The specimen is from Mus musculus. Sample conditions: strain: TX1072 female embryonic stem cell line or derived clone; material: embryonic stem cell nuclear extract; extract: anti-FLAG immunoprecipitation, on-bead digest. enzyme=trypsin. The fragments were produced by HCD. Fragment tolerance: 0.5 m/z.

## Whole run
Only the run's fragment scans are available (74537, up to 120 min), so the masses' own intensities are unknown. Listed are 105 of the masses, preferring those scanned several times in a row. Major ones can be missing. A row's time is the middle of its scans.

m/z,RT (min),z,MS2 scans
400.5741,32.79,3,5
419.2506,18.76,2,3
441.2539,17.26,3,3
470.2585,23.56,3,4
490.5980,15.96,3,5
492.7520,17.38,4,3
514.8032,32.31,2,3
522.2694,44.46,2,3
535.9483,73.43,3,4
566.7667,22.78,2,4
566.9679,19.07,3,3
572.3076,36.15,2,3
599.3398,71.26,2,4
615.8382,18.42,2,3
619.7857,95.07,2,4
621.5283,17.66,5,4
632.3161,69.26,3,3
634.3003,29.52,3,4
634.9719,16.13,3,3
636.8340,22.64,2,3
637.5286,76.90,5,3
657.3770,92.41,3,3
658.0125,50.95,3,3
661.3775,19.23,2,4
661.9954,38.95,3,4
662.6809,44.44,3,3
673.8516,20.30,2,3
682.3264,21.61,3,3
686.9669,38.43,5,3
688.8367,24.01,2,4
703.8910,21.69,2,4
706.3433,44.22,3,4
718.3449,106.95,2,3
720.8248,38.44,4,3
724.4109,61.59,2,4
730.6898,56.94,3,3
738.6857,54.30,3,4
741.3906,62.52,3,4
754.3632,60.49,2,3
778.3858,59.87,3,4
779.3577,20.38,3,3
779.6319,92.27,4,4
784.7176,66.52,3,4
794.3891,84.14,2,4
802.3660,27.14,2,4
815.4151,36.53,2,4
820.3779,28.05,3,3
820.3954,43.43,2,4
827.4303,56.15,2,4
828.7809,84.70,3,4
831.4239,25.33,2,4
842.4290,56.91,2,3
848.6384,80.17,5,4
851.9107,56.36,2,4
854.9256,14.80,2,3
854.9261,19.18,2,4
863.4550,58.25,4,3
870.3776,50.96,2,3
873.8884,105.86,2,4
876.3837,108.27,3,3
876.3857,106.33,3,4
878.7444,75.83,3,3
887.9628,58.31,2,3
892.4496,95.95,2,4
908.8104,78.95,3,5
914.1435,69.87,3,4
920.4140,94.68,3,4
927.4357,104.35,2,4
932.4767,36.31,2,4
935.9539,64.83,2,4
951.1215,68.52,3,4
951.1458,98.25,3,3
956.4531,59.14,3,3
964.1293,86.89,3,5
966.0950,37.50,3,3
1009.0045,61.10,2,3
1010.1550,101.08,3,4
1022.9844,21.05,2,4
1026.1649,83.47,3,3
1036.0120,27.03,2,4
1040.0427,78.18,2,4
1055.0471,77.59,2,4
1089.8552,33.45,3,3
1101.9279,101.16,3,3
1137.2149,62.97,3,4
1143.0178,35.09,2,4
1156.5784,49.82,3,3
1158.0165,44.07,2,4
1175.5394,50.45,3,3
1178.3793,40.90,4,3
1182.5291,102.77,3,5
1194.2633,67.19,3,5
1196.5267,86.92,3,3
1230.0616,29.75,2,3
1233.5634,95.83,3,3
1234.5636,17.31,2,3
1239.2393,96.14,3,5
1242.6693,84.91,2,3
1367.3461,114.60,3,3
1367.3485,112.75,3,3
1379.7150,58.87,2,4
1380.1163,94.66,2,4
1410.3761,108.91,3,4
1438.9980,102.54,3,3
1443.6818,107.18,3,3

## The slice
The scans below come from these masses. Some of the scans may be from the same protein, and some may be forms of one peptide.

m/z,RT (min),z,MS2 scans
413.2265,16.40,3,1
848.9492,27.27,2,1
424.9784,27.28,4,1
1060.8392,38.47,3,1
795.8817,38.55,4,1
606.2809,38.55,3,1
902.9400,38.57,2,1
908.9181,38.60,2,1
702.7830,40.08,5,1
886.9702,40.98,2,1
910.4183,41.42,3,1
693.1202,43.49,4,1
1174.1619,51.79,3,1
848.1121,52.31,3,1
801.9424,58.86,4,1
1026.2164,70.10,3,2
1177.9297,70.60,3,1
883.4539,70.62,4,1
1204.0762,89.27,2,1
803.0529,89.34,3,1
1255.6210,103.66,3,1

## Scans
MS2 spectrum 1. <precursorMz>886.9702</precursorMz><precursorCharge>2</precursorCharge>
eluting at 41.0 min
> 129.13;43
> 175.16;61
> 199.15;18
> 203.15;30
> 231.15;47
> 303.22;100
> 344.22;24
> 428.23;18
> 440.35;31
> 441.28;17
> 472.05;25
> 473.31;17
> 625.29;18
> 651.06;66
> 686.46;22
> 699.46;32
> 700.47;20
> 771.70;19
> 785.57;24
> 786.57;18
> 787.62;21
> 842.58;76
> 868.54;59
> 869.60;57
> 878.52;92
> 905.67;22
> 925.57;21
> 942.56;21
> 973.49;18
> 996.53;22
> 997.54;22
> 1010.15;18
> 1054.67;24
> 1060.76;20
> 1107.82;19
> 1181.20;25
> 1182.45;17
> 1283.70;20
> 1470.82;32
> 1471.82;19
Peptide call: VMLETQELLRQEQR - high
Matched peaks: 175.16 = y1, 203.15 = a2, 231.15 = b2, 303.22 = y2, 344.22 = b3, 472.05 = y7^2, 473.31 = b4, 651.06 = y10^2, 925.57 = y7-NH3, 942.56 = y7, 1054.67 = y8-NH3, 1283.70 = y10-NH3, 1470.82 = b12, 1471.82 = b12 13C

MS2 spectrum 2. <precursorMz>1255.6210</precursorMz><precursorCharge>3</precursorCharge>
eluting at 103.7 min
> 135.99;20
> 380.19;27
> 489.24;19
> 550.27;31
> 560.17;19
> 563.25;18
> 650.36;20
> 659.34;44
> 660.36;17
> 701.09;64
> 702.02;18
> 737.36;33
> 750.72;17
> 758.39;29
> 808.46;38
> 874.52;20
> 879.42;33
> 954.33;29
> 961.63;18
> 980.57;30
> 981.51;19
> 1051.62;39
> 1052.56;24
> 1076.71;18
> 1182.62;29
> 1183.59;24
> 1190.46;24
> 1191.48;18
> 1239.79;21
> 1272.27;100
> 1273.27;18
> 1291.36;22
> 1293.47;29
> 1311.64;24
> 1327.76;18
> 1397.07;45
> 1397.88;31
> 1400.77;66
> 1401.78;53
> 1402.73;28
Peptide call: AEDEDVVLTPDGTREFLTFEVPLN[Deamidated]DSGSAGLGVSVK - moderate; AEDEDVVLTPDGTR[Deamidated]EFLTFEVPLNDSGSAGLGVSVK - very low; AEDEDVVLTPDGTREFLTFEVPLNDSGSAGLGVSVK selected as M+1 - very low
Matched peaks for the leading candidate: 489.24 = y5, 560.17 = b5, 659.34 = b6 or y7, 758.39 = b7, 808.46 = y23^3, 874.52 = y10, 961.63 = y11, 1051.62 = b10-H2O, 1052.56 = b10-H2O 13C, 1076.71 = y12, 1182.62 = b21^2, 1291.36 = y25^2, 1397.07 = y27^2

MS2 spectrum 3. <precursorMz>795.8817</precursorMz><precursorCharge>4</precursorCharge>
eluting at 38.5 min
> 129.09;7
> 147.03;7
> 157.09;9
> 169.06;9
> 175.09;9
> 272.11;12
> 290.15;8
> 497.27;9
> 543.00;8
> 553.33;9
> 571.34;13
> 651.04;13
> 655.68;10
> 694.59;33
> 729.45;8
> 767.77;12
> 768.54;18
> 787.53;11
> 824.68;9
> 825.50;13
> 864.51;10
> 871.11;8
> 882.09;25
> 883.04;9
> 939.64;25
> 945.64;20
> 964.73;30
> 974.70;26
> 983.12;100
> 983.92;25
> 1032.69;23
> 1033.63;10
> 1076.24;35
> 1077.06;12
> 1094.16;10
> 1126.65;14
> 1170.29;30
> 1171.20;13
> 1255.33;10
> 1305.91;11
Peptide call: SSDPALTGLSTSVSDNNFSSEEPSRKNPTR - very high
Matched peaks: 147.03 = a2, 157.09 = b2-H2O or y1-H2O, 175.09 = y1 or b2, 272.11 = b3-H2O, 290.15 = b3, 543.00 = y9^2, 553.33 = b6-H2O, 571.34 = b6, 651.04 = y11^2, 655.68 = y17^3, 694.59 = y12^2, 729.45 = b8, 871.11 = y24^3, 882.09 = y15^2, 939.64 = y16^2, 964.73 = y27^3, 983.12 = y17^2, 1032.69 = y18^2, 1076.24 = y19^2, 1126.65 = y20^2, 1170.29 = y21^2, 1255.33 = y23^2, 1305.91 = y24^2

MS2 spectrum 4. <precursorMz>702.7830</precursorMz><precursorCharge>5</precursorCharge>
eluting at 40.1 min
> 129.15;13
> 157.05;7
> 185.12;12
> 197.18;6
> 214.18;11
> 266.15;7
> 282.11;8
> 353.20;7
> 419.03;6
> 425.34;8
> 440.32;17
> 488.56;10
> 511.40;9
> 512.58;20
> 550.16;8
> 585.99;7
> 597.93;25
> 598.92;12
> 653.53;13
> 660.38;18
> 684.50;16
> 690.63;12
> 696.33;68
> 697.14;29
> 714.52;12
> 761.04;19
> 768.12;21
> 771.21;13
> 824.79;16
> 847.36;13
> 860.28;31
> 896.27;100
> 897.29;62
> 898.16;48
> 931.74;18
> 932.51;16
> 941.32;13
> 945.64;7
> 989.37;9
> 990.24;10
Peptide call: LPHSAHASTKPPAAPALAPPSVLSTNVGSVYNTKK selected as M+1 - low; LPHSAHASTKPPAAPALAPPSVLSTNVGSVYN[Deamidated]TKK - very low
Matched peaks for the leading candidate: 129.15 = y1-H2O, 550.16 = b17^3, 597.93 = y17^3, 653.53 = y5, 696.33 = b7-H2O, 697.14 = b7-H2O 13C, 714.52 = b7, 768.12 = b16^2, 824.79 = b17^2, 860.28 = b18^2, 896.27 = y17^2, 931.74 = y18^2

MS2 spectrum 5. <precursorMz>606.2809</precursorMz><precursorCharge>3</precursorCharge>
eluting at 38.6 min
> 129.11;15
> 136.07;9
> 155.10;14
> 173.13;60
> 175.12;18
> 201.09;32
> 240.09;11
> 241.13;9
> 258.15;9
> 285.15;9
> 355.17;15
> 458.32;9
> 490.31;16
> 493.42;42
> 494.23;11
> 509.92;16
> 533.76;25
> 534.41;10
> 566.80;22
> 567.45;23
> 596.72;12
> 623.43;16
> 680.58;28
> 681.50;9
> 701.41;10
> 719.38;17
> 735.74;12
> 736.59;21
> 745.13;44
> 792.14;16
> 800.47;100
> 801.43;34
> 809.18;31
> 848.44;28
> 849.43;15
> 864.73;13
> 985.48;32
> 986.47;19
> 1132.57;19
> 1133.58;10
Peptide call: AEQENLFHENDCIVR - very high
Matched peaks: 173.13 = a2, 175.12 = y1, 201.09 = b2, 458.32 = b4, 490.31 = y4, 493.42 = y8^2, 566.80 = y9^2, 623.43 = y10^2, 680.58 = y11^2, 701.41 = y6-H2O, 719.38 = y6, 745.13 = y12^2, 809.18 = y13^2, 848.44 = y7, 849.43 = y7 13C, 985.48 = y8, 986.47 = y8 13C, 1132.57 = y9, 1133.58 = y9 13C

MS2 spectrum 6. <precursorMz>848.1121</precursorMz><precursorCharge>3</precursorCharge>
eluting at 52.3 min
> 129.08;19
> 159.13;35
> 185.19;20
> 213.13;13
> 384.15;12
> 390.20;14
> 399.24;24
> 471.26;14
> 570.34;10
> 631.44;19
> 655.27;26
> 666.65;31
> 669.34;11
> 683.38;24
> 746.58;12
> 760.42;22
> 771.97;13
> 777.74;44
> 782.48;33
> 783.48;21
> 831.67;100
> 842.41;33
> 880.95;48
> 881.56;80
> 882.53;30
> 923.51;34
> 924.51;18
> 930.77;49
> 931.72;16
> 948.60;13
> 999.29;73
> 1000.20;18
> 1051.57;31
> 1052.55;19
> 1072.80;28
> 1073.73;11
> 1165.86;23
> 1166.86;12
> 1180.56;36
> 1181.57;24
Peptide call: VIWFHVVPAANKEQYEQLSQR - very high
Matched peaks: 159.13 = imm W, 185.19 = a2, 213.13 = b2, 390.20 = y3, 399.24 = b3, 631.44 = y5, 666.65 = y17^3, 683.38 = b5, 746.58 = b13^2, 760.42 = y6, 777.74 = y19^3, 782.48 = b6, 783.48 = b6 13C, 831.67 = y14^2, 842.41 = p-H2O^3, 880.95 = y15^2, 881.56 = b7, 882.53 = b7 13C, 923.51 = y7, 924.51 = y7 13C, 930.77 = y16^2, 999.29 = y17^2, 1051.57 = y8, 1052.55 = y8 13C, 1072.80 = y18^2, 1165.86 = y19^2, 1180.56 = y9, 1181.57 = y9 13C

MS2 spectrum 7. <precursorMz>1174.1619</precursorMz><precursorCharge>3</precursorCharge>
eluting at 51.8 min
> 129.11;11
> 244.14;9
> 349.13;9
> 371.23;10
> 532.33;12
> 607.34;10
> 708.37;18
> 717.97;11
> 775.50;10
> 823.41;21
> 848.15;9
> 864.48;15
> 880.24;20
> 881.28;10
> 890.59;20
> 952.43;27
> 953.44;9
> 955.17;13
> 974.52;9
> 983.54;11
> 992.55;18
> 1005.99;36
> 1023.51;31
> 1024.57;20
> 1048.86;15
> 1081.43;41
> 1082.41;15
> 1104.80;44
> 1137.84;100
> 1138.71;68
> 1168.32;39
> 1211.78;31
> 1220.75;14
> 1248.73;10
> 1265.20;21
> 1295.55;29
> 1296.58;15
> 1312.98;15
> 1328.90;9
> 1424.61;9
Peptide call: AAIDKSYDKPMVDDDDEGMETLEEDTEESSR - very high
Matched peaks: 244.14 = y2-H2O, 349.13 = y3, 371.23 = b4, 607.34 = y5, 708.37 = y6, 717.97 = b13^2, 775.50 = b14^2, 823.41 = y7, 864.48 = b8, 890.59 = b16^2, 952.43 = y8, 953.44 = y8 13C, 955.17 = b17^2, 974.52 = b9-H2O or b18-H2O^2, 983.54 = b18^2, 992.55 = b9, 1048.86 = b19^2, 1081.43 = y9, 1082.41 = y9 13C, 1104.80 = b20-H2O^2, 1168.32 = p-H2O^3, 1211.78 = b22-H2O^2, 1220.75 = b22^2 or b11, 1265.20 = y22^2, 1295.55 = y11, 1296.58 = y11 13C, 1328.90 = y23^2, 1424.61 = y12

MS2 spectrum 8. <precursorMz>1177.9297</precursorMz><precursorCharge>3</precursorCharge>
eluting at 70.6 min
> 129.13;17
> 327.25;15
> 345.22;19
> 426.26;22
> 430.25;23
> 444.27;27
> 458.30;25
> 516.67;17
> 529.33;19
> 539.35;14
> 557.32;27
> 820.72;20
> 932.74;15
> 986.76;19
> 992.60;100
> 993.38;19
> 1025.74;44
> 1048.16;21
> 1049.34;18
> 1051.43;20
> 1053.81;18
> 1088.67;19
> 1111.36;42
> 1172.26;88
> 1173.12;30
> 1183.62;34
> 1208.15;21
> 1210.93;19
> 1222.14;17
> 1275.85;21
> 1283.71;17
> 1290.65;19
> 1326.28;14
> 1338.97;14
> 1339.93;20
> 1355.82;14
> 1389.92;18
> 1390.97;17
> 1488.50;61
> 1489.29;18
Peptide call: LSSGIVPVTKEVQDITSSEVETAEQ[Deamidated]RPTESWK - low; LSSGIVPVTKEVQ[Deamidated]DITSSEVETAEQRPTESWK - very low
Matched peaks for the leading candidate: 129.13 = y1-H2O, 327.25 = b4-H2O, 345.22 = b4, 430.25 = a5, 458.30 = b5, 529.33 = a6, 539.35 = b6-H2O, 557.32 = b6, 992.60 = y26^3, 1025.74 = y27^3, 1088.67 = y19-H2O^2, 1111.36 = y30^3, 1172.26 = p-H2O^3, 1210.93 = y21^2 or b12, 1275.85 = y22^2, 1339.93 = y23^2, 1488.50 = y26^2

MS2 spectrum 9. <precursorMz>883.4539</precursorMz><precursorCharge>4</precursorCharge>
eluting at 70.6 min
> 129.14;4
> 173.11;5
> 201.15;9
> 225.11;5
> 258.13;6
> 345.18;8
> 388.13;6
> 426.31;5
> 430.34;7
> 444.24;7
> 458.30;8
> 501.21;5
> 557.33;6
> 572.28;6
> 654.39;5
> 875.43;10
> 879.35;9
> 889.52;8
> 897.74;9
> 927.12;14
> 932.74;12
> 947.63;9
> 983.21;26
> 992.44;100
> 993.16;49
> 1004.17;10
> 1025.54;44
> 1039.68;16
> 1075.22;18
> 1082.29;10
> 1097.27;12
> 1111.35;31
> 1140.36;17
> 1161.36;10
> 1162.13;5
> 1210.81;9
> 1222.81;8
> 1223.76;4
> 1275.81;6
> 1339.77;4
Peptide call: LSSGIVPVTKEVQDITSSEVETAEQRPTESWK - high
Matched peaks: 129.14 = y1-H2O, 173.11 = a2, 201.15 = b2, 345.18 = b4, 430.34 = a5, 458.30 = b5, 557.33 = b6, 654.39 = b7, 879.35 = p-H2O^4, 927.12 = y24^3, 932.74 = y16^2, 983.21 = y17^2, 992.44 = y26^3, 1025.54 = y27^3, 1039.68 = y18^2, 1082.29 = y29^3, 1097.27 = y19^2, 1111.35 = y30^3, 1140.36 = y31^3, 1161.36 = y20^2, 1210.81 = b12 or y21^2

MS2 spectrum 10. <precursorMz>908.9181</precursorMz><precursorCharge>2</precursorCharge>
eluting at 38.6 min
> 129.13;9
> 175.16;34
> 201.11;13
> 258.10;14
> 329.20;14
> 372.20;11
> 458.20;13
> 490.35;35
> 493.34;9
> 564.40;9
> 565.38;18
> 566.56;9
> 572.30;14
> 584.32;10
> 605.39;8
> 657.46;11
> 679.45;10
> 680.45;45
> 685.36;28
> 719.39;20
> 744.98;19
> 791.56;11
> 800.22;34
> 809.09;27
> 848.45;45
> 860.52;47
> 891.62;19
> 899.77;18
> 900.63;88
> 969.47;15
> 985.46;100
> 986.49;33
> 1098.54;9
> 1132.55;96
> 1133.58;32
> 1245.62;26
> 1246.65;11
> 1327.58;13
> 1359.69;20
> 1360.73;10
Same neutral mass as scan 5, at another charge and at about the same time. Recurring here: that scan's y6, y7, y8, y8^2, y9, y11^2, y12^2 and y13^2.
Peptide call: AEQENLFHENDCIVR - very high
Matched peaks: 175.16 = y1, 201.11 = b2, 329.20 = b3, 458.20 = b4, 490.35 = y4, 493.34 = y8^2, 572.30 = b5, 605.39 = y5, 657.46 = a6, 680.45 = y11^2, 685.36 = b6, 719.39 = y6, 744.98 = y12^2, 809.09 = y13^2, 848.45 = y7, 899.77 = p-H2O^2, 969.47 = b8, 985.46 = y8, 986.49 = y8 13C, 1098.54 = b9, 1132.55 = y9, 1133.58 = y9 13C, 1245.62 = y10, 1246.65 = y10 13C, 1327.58 = b11, 1359.69 = y11, 1360.73 = y11 13C

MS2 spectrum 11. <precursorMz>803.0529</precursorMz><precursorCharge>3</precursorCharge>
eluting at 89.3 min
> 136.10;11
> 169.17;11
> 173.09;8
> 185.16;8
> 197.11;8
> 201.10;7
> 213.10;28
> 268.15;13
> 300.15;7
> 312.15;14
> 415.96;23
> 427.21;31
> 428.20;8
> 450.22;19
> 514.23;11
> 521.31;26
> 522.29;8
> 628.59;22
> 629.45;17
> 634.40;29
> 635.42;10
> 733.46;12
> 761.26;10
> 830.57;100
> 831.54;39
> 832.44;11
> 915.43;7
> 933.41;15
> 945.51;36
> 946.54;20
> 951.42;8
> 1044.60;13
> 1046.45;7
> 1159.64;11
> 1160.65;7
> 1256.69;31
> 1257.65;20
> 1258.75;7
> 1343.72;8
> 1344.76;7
Peptide call: ATISDSADCSLSPDVDPVLAFQR - very high
Matched peaks: 173.09 = b2, 268.15 = b3-H2O, 415.96 = y7^2, 450.22 = y3, 521.31 = y4, 522.29 = y4 13C, 634.40 = y5, 635.42 = y5 13C, 733.46 = y6, 761.26 = b8, 830.57 = y7, 831.54 = y7 13C, 933.41 = b10-H2O, 945.51 = y8, 946.54 = y8 13C, 951.42 = b10, 1044.60 = y9, 1046.45 = b11-H2O, 1159.64 = y10, 1160.65 = y10 13C, 1256.69 = y11, 1257.65 = y11 13C, 1343.72 = y12, 1344.76 = y12 13C

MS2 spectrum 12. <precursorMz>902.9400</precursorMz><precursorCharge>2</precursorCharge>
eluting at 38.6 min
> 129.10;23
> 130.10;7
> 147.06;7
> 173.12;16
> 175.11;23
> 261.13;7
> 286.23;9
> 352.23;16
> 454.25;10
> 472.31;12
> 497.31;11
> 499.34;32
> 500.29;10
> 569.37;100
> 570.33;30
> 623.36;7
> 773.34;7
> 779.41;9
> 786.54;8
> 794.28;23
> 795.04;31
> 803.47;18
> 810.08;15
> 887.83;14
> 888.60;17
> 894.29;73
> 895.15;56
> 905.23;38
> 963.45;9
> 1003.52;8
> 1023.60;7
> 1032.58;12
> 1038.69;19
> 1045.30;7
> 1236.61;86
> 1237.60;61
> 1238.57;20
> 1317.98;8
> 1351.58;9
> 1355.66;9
Peptide call: SLPRDPSSWSNQFQR - high
Matched peaks: 173.12 = a2, 175.11 = y1, 286.23 = y2-NH3, 454.25 = b4, 569.37 = b5, 570.33 = b5 13C, 779.41 = y6, 894.29 = p-H2O^2, 1236.61 = y10, 1237.60 = y10 13C, 1351.58 = y11, 1355.66 = b12

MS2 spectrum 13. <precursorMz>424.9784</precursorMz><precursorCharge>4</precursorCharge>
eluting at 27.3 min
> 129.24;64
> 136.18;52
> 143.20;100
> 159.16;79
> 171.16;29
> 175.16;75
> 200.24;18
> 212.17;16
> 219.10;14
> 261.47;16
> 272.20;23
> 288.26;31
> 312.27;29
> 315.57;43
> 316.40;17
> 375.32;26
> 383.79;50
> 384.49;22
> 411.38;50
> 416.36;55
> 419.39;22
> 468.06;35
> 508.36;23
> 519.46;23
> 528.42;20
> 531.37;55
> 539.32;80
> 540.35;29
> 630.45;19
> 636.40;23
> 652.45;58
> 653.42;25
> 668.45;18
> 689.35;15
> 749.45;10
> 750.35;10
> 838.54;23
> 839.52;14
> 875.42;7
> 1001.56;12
Peptide call: AVAKDPNYWIQVHR - very high
Matched peaks: 136.18 = imm Y, 143.20 = a2, 159.16 = imm W, 171.16 = b2, 175.16 = y1, 312.27 = y2, 411.38 = y3, 508.36 = b13^3, 539.32 = y4, 540.35 = y4 13C, 652.45 = y5, 653.42 = y5 13C, 838.54 = y6, 839.52 = y6 13C, 1001.56 = y7

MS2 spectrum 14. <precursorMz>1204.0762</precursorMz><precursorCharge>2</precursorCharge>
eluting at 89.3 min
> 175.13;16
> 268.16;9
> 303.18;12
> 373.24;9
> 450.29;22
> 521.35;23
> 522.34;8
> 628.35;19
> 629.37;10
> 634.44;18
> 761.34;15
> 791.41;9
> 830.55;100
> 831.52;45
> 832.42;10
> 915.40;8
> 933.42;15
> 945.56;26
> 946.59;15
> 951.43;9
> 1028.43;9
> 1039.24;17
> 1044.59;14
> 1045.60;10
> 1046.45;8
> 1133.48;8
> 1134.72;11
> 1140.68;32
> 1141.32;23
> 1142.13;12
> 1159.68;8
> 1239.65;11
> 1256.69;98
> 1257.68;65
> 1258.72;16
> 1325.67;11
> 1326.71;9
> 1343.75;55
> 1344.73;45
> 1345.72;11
The same neutral mass as scan 11, at another charge and at about the same time. Recurring here: scan 11's y4, y5, y7, y8, y9, y10, y11 and y12.
Peptide call: ATISDSADCSLSPDVDPVLAFQR - very high
Matched peaks: 175.13 = y1, 268.16 = b3-H2O, 303.18 = y2, 373.24 = b4, 450.29 = y3, 521.35 = y4, 522.34 = y4 13C, 628.35 = b7-H2O, 629.37 = b7-H2O 13C, 634.44 = y5, 761.34 = b8, 830.55 = y7, 831.52 = y7 13C, 933.42 = b10-H2O, 945.56 = y8, 946.59 = y8 13C, 951.43 = b10, 1044.59 = y9, 1045.60 = y9 13C, 1133.48 = b12-H2O, 1159.68 = y10, 1239.65 = y11-NH3, 1256.69 = y11, 1257.68 = y11 13C, 1325.67 = y12-H2O, 1343.75 = y12, 1344.73 = y12 13C

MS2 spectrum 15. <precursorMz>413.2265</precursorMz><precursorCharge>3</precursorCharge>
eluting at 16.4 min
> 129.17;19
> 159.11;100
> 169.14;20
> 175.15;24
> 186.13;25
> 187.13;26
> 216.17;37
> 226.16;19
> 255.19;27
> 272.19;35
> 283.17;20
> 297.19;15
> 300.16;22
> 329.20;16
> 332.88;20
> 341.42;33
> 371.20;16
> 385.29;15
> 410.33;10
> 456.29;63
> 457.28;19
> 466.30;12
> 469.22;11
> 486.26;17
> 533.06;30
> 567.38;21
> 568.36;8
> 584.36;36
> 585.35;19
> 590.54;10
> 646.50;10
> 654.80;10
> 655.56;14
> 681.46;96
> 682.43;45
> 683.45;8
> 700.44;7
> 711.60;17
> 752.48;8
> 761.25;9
Peptide call: SVANNAPQALPR - very high
Matched peaks: 159.11 = a2, 169.14 = b2-H2O, 175.15 = y1, 187.13 = b2, 255.19 = y2-NH3, 272.19 = y2, 341.42 = y6^2, 385.29 = y3, 456.29 = y4, 457.28 = y4 13C, 469.22 = b5-NH3, 486.26 = b5, 584.36 = y5, 681.46 = y6, 682.43 = y6 13C, 752.48 = y7

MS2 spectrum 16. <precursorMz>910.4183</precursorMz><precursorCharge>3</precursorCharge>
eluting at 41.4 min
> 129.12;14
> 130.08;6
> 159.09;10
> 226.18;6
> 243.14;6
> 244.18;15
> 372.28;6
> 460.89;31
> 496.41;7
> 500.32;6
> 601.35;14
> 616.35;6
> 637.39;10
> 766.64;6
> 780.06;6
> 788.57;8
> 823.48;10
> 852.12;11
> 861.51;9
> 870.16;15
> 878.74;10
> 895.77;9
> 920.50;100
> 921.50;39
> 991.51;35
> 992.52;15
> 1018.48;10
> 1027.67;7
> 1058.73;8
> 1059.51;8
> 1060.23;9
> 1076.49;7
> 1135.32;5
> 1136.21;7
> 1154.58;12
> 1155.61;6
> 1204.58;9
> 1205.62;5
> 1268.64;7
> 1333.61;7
Peptide call: KNASSISQDSWEQNYAPGEGFQSAK - very high
Matched peaks: 129.12 = y1-H2O, 159.09 = imm W, 226.18 = b2-NH3, 243.14 = b2, 460.89 = y9^2, 496.41 = y10^2, 601.35 = b6, 637.39 = y6, 788.57 = b14^2, 823.48 = y8, 870.16 = b15^2, 920.50 = y9, 921.50 = y9 13C, 991.51 = y10, 992.52 = y10 13C, 1018.48 = b10, 1154.58 = y11, 1155.61 = y11 13C, 1204.58 = b11, 1205.62 = b11 13C, 1268.64 = y12, 1333.61 = b12

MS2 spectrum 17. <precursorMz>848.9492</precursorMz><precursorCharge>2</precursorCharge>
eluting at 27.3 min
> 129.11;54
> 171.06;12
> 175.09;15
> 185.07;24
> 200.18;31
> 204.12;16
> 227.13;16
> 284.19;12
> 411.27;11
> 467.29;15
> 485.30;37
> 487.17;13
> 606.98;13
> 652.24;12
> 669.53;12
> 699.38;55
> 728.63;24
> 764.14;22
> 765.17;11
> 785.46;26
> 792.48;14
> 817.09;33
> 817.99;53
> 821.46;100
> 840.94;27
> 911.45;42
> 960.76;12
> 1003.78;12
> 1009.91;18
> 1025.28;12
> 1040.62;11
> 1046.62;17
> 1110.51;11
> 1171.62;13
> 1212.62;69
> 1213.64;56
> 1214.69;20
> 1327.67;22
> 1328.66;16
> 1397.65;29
The same neutral mass as scan 13, in a different charge state and at about the same time. Recurring here: that scan's b2, y1, y3 and y5.
Peptide call: AVAKDPNYWIQVHR - very high
Matched peaks: 171.06 = b2, 175.09 = y1, 411.27 = y3, 467.29 = b5-H2O, 485.30 = b5, 606.98 = y9^2, 652.24 = y5, 728.63 = y11^2, 764.14 = y12^2, 821.46 = y6-NH3, 1212.62 = y9, 1213.64 = y9 13C, 1327.67 = y10, 1328.66 = y10 13C

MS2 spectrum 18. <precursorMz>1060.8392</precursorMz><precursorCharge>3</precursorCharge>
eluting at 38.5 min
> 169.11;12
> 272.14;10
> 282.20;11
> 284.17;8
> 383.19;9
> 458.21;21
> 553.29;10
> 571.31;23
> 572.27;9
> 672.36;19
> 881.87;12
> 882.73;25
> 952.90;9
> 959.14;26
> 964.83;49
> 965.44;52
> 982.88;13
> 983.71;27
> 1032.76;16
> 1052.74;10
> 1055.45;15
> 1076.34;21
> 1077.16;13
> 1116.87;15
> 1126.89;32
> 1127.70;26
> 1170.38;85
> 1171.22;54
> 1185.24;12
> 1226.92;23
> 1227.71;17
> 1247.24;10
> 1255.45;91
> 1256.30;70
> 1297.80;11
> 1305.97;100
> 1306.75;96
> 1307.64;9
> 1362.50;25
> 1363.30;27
Same neutral mass as scan 3, at another charge and at about the same time. Shared peaks include that scan's y17^2, y18^2, y19^2, y20^2, y21^2, y23^2, y24^2 and y27^3.
Peptide call: SSDPALTGLSTSVSDNNFSSEEPSRKNPTR - high
Matched peaks: 272.14 = b3-H2O, 458.21 = b5, 553.29 = b6-H2O, 571.31 = b6, 572.27 = b6 13C, 672.36 = b7, 881.87 = y15^2, 964.83 = y27^3, 982.88 = y17^2, 1032.76 = y18^2, 1076.34 = y19^2, 1126.89 = y20^2, 1170.38 = y21^2, 1226.92 = y22^2, 1255.45 = y23^2, 1305.97 = y24^2, 1362.50 = y25^2

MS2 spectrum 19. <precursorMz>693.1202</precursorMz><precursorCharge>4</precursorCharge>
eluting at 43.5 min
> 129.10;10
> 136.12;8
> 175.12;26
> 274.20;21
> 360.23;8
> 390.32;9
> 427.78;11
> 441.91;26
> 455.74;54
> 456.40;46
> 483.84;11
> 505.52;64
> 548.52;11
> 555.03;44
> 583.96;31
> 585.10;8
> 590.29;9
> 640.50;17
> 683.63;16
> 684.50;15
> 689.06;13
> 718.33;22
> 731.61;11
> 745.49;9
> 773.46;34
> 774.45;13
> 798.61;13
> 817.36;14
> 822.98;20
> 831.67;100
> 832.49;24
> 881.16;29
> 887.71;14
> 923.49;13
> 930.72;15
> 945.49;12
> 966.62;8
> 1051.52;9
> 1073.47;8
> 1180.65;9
Compared with scan 6, the neutral mass is about 227.14 Da heavier. Shared peaks include that scan's y3, y7, y8, y9, y14^2, y15^2 and y16^2.
Peptide call: ARVIWFHVVPAANKEQYEQLSQR - very high
Matched peaks: 136.12 = imm Y, 175.12 = y1, 390.32 = y3, 455.74 = b7^2, 505.52 = b8^2, 555.03 = b9^2 or y14^3, 731.61 = b13^2, 745.49 = a6, 773.46 = b6, 774.45 = b6 13C, 831.67 = y14^2, 881.16 = y15^2, 923.49 = y7, 930.72 = y16^2, 1051.52 = y8, 1180.65 = y9

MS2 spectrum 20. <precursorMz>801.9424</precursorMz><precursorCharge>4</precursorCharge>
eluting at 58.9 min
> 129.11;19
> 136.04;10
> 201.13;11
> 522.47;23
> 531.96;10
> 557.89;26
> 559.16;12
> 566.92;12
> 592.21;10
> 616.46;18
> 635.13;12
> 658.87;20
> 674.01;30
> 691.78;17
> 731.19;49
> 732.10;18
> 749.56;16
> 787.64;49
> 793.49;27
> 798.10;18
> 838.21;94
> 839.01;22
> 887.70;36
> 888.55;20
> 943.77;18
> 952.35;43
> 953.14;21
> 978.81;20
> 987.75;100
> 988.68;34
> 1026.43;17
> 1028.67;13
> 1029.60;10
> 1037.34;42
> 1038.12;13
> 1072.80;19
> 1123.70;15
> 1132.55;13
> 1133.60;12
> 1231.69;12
Peptide call: KSSSLESLQTAVAEVTLNGNIPFHRPRPR - high
Matched peaks: 559.16 = y14^3, 566.92 = b11^2, 592.21 = y15^3, 616.46 = b12^2, 635.13 = y16^3, 658.87 = y17^3, 674.01 = y11^2, 691.78 = y18^3, 731.19 = y12^2, 787.64 = y13^2, 838.21 = y14^2, 887.70 = y15^2, 952.35 = y16^2, 978.81 = b27^3 or y17-H2O^2, 987.75 = y17^2, 1026.43 = y28^3, 1037.34 = y18^2, 1072.80 = y19^2, 1132.55 = b11, 1231.69 = b12

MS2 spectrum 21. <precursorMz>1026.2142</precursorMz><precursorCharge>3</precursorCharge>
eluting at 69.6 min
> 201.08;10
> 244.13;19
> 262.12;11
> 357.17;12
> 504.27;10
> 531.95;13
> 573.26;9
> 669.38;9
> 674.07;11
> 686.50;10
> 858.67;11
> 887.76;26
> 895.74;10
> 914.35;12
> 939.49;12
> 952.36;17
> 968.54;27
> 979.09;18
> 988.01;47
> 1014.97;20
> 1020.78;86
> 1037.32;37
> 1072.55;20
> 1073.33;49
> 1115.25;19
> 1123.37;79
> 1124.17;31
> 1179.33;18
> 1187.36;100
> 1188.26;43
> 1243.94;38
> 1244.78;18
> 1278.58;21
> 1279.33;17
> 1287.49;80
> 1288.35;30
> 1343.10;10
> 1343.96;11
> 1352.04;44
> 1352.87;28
Compared with scan 20, the neutral mass is about 128.12 Da lighter. Shared peaks include that scan's y11^2, y15^2, y16^2, y17^2, y18^2 and y19^2.
Peptide call: SSSLESLQTAVAEVTLNGNIPFHRPRPR - high
Matched peaks: 244.13 = b3-H2O, 262.12 = b3, 357.17 = b4-H2O, 504.27 = b5, 531.95 = y8^2, 573.26 = b6-H2O, 674.07 = y11^2, 858.67 = y23^3, 887.76 = y15^2, 939.49 = y25^3, 952.36 = y16^2, 968.54 = y26^3 or b27^3, 988.01 = y17^2, 1037.32 = y18^2, 1072.55 = y19^2, 1123.37 = y20^2, 1187.36 = y21^2, 1243.94 = y22^2, 1287.49 = y23^2, 1352.04 = y24^2

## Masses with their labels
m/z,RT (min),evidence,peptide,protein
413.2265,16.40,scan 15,SVANNAPQALPR,Pard3
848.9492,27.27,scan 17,AVAKDPNYWIQVHR,Pard3
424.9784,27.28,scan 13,AVAKDPNYWIQVHR,Pard3
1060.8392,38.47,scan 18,SSDPALTGLSTSVSDNNFSSEEPSRKNPTR,Pard3
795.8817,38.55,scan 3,SSDPALTGLSTSVSDNNFSSEEPSRKNPTR,Pard3
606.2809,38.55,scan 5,AEQENLFHENDCIVR,Pard3
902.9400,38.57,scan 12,SLPRDPSSWSNQFQR,Pard3
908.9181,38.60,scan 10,AEQENLFHENDCIVR,Pard3
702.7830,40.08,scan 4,LPHSAHASTKPPAAPALAPPSVLSTNVGSVYNTKK selected as M+1 (only a guess),"Pard3, if the peptide is right"
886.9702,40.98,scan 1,VMLETQELLRQEQR,Pard3
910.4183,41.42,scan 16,KNASSISQDSWEQNYAPGEGFQSAK,Pard3
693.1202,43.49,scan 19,ARVIWFHVVPAANKEQYEQLSQR,Pard3
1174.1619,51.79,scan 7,AAIDKSYDKPMVDDDDEGMETLEEDTEESSR,Pard3
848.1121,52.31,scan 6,VIWFHVVPAANKEQYEQLSQR,Pard3
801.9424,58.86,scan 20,KSSSLESLQTAVAEVTLNGNIPFHRPRPR,Pard3
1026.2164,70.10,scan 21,SSSLESLQTAVAEVTLNGNIPFHRPRPR,Pard3
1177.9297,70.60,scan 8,LSSGIVPVTKEVQDITSSEVETAEQ[Deamidated]RPTESWK (only a guess),"Ppp1r18, if the peptide is right"
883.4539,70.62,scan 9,LSSGIVPVTKEVQDITSSEVETAEQRPTESWK,Ppp1r18
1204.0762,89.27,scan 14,ATISDSADCSLSPDVDPVLAFQR,Pard3
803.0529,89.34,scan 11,ATISDSADCSLSPDVDPVLAFQR,Pard3
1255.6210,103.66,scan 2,AEDEDVVLTPDGTREFLTFEVPLN[Deamidated]DSGSAGLGVSVK (uncertain),"Pard3, if the peptide is right"

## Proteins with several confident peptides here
- Scans 1, 3, 5, 6, 7, 10, 11, 12, 13, 14, 15, 16, 17, 18, 19, 20 and 21: 13 peptides of Partitioning defective 3 homolog (Pard3, Q99NH2). These scans cover residues 37-50, 143-172, 201-215, 312-326, 350-372, 393-404, 795-817, 882-910, 923-953, 1224-1248 and 1273-1286 of its 1333 residues. Scans 2 and 4 may belong here too.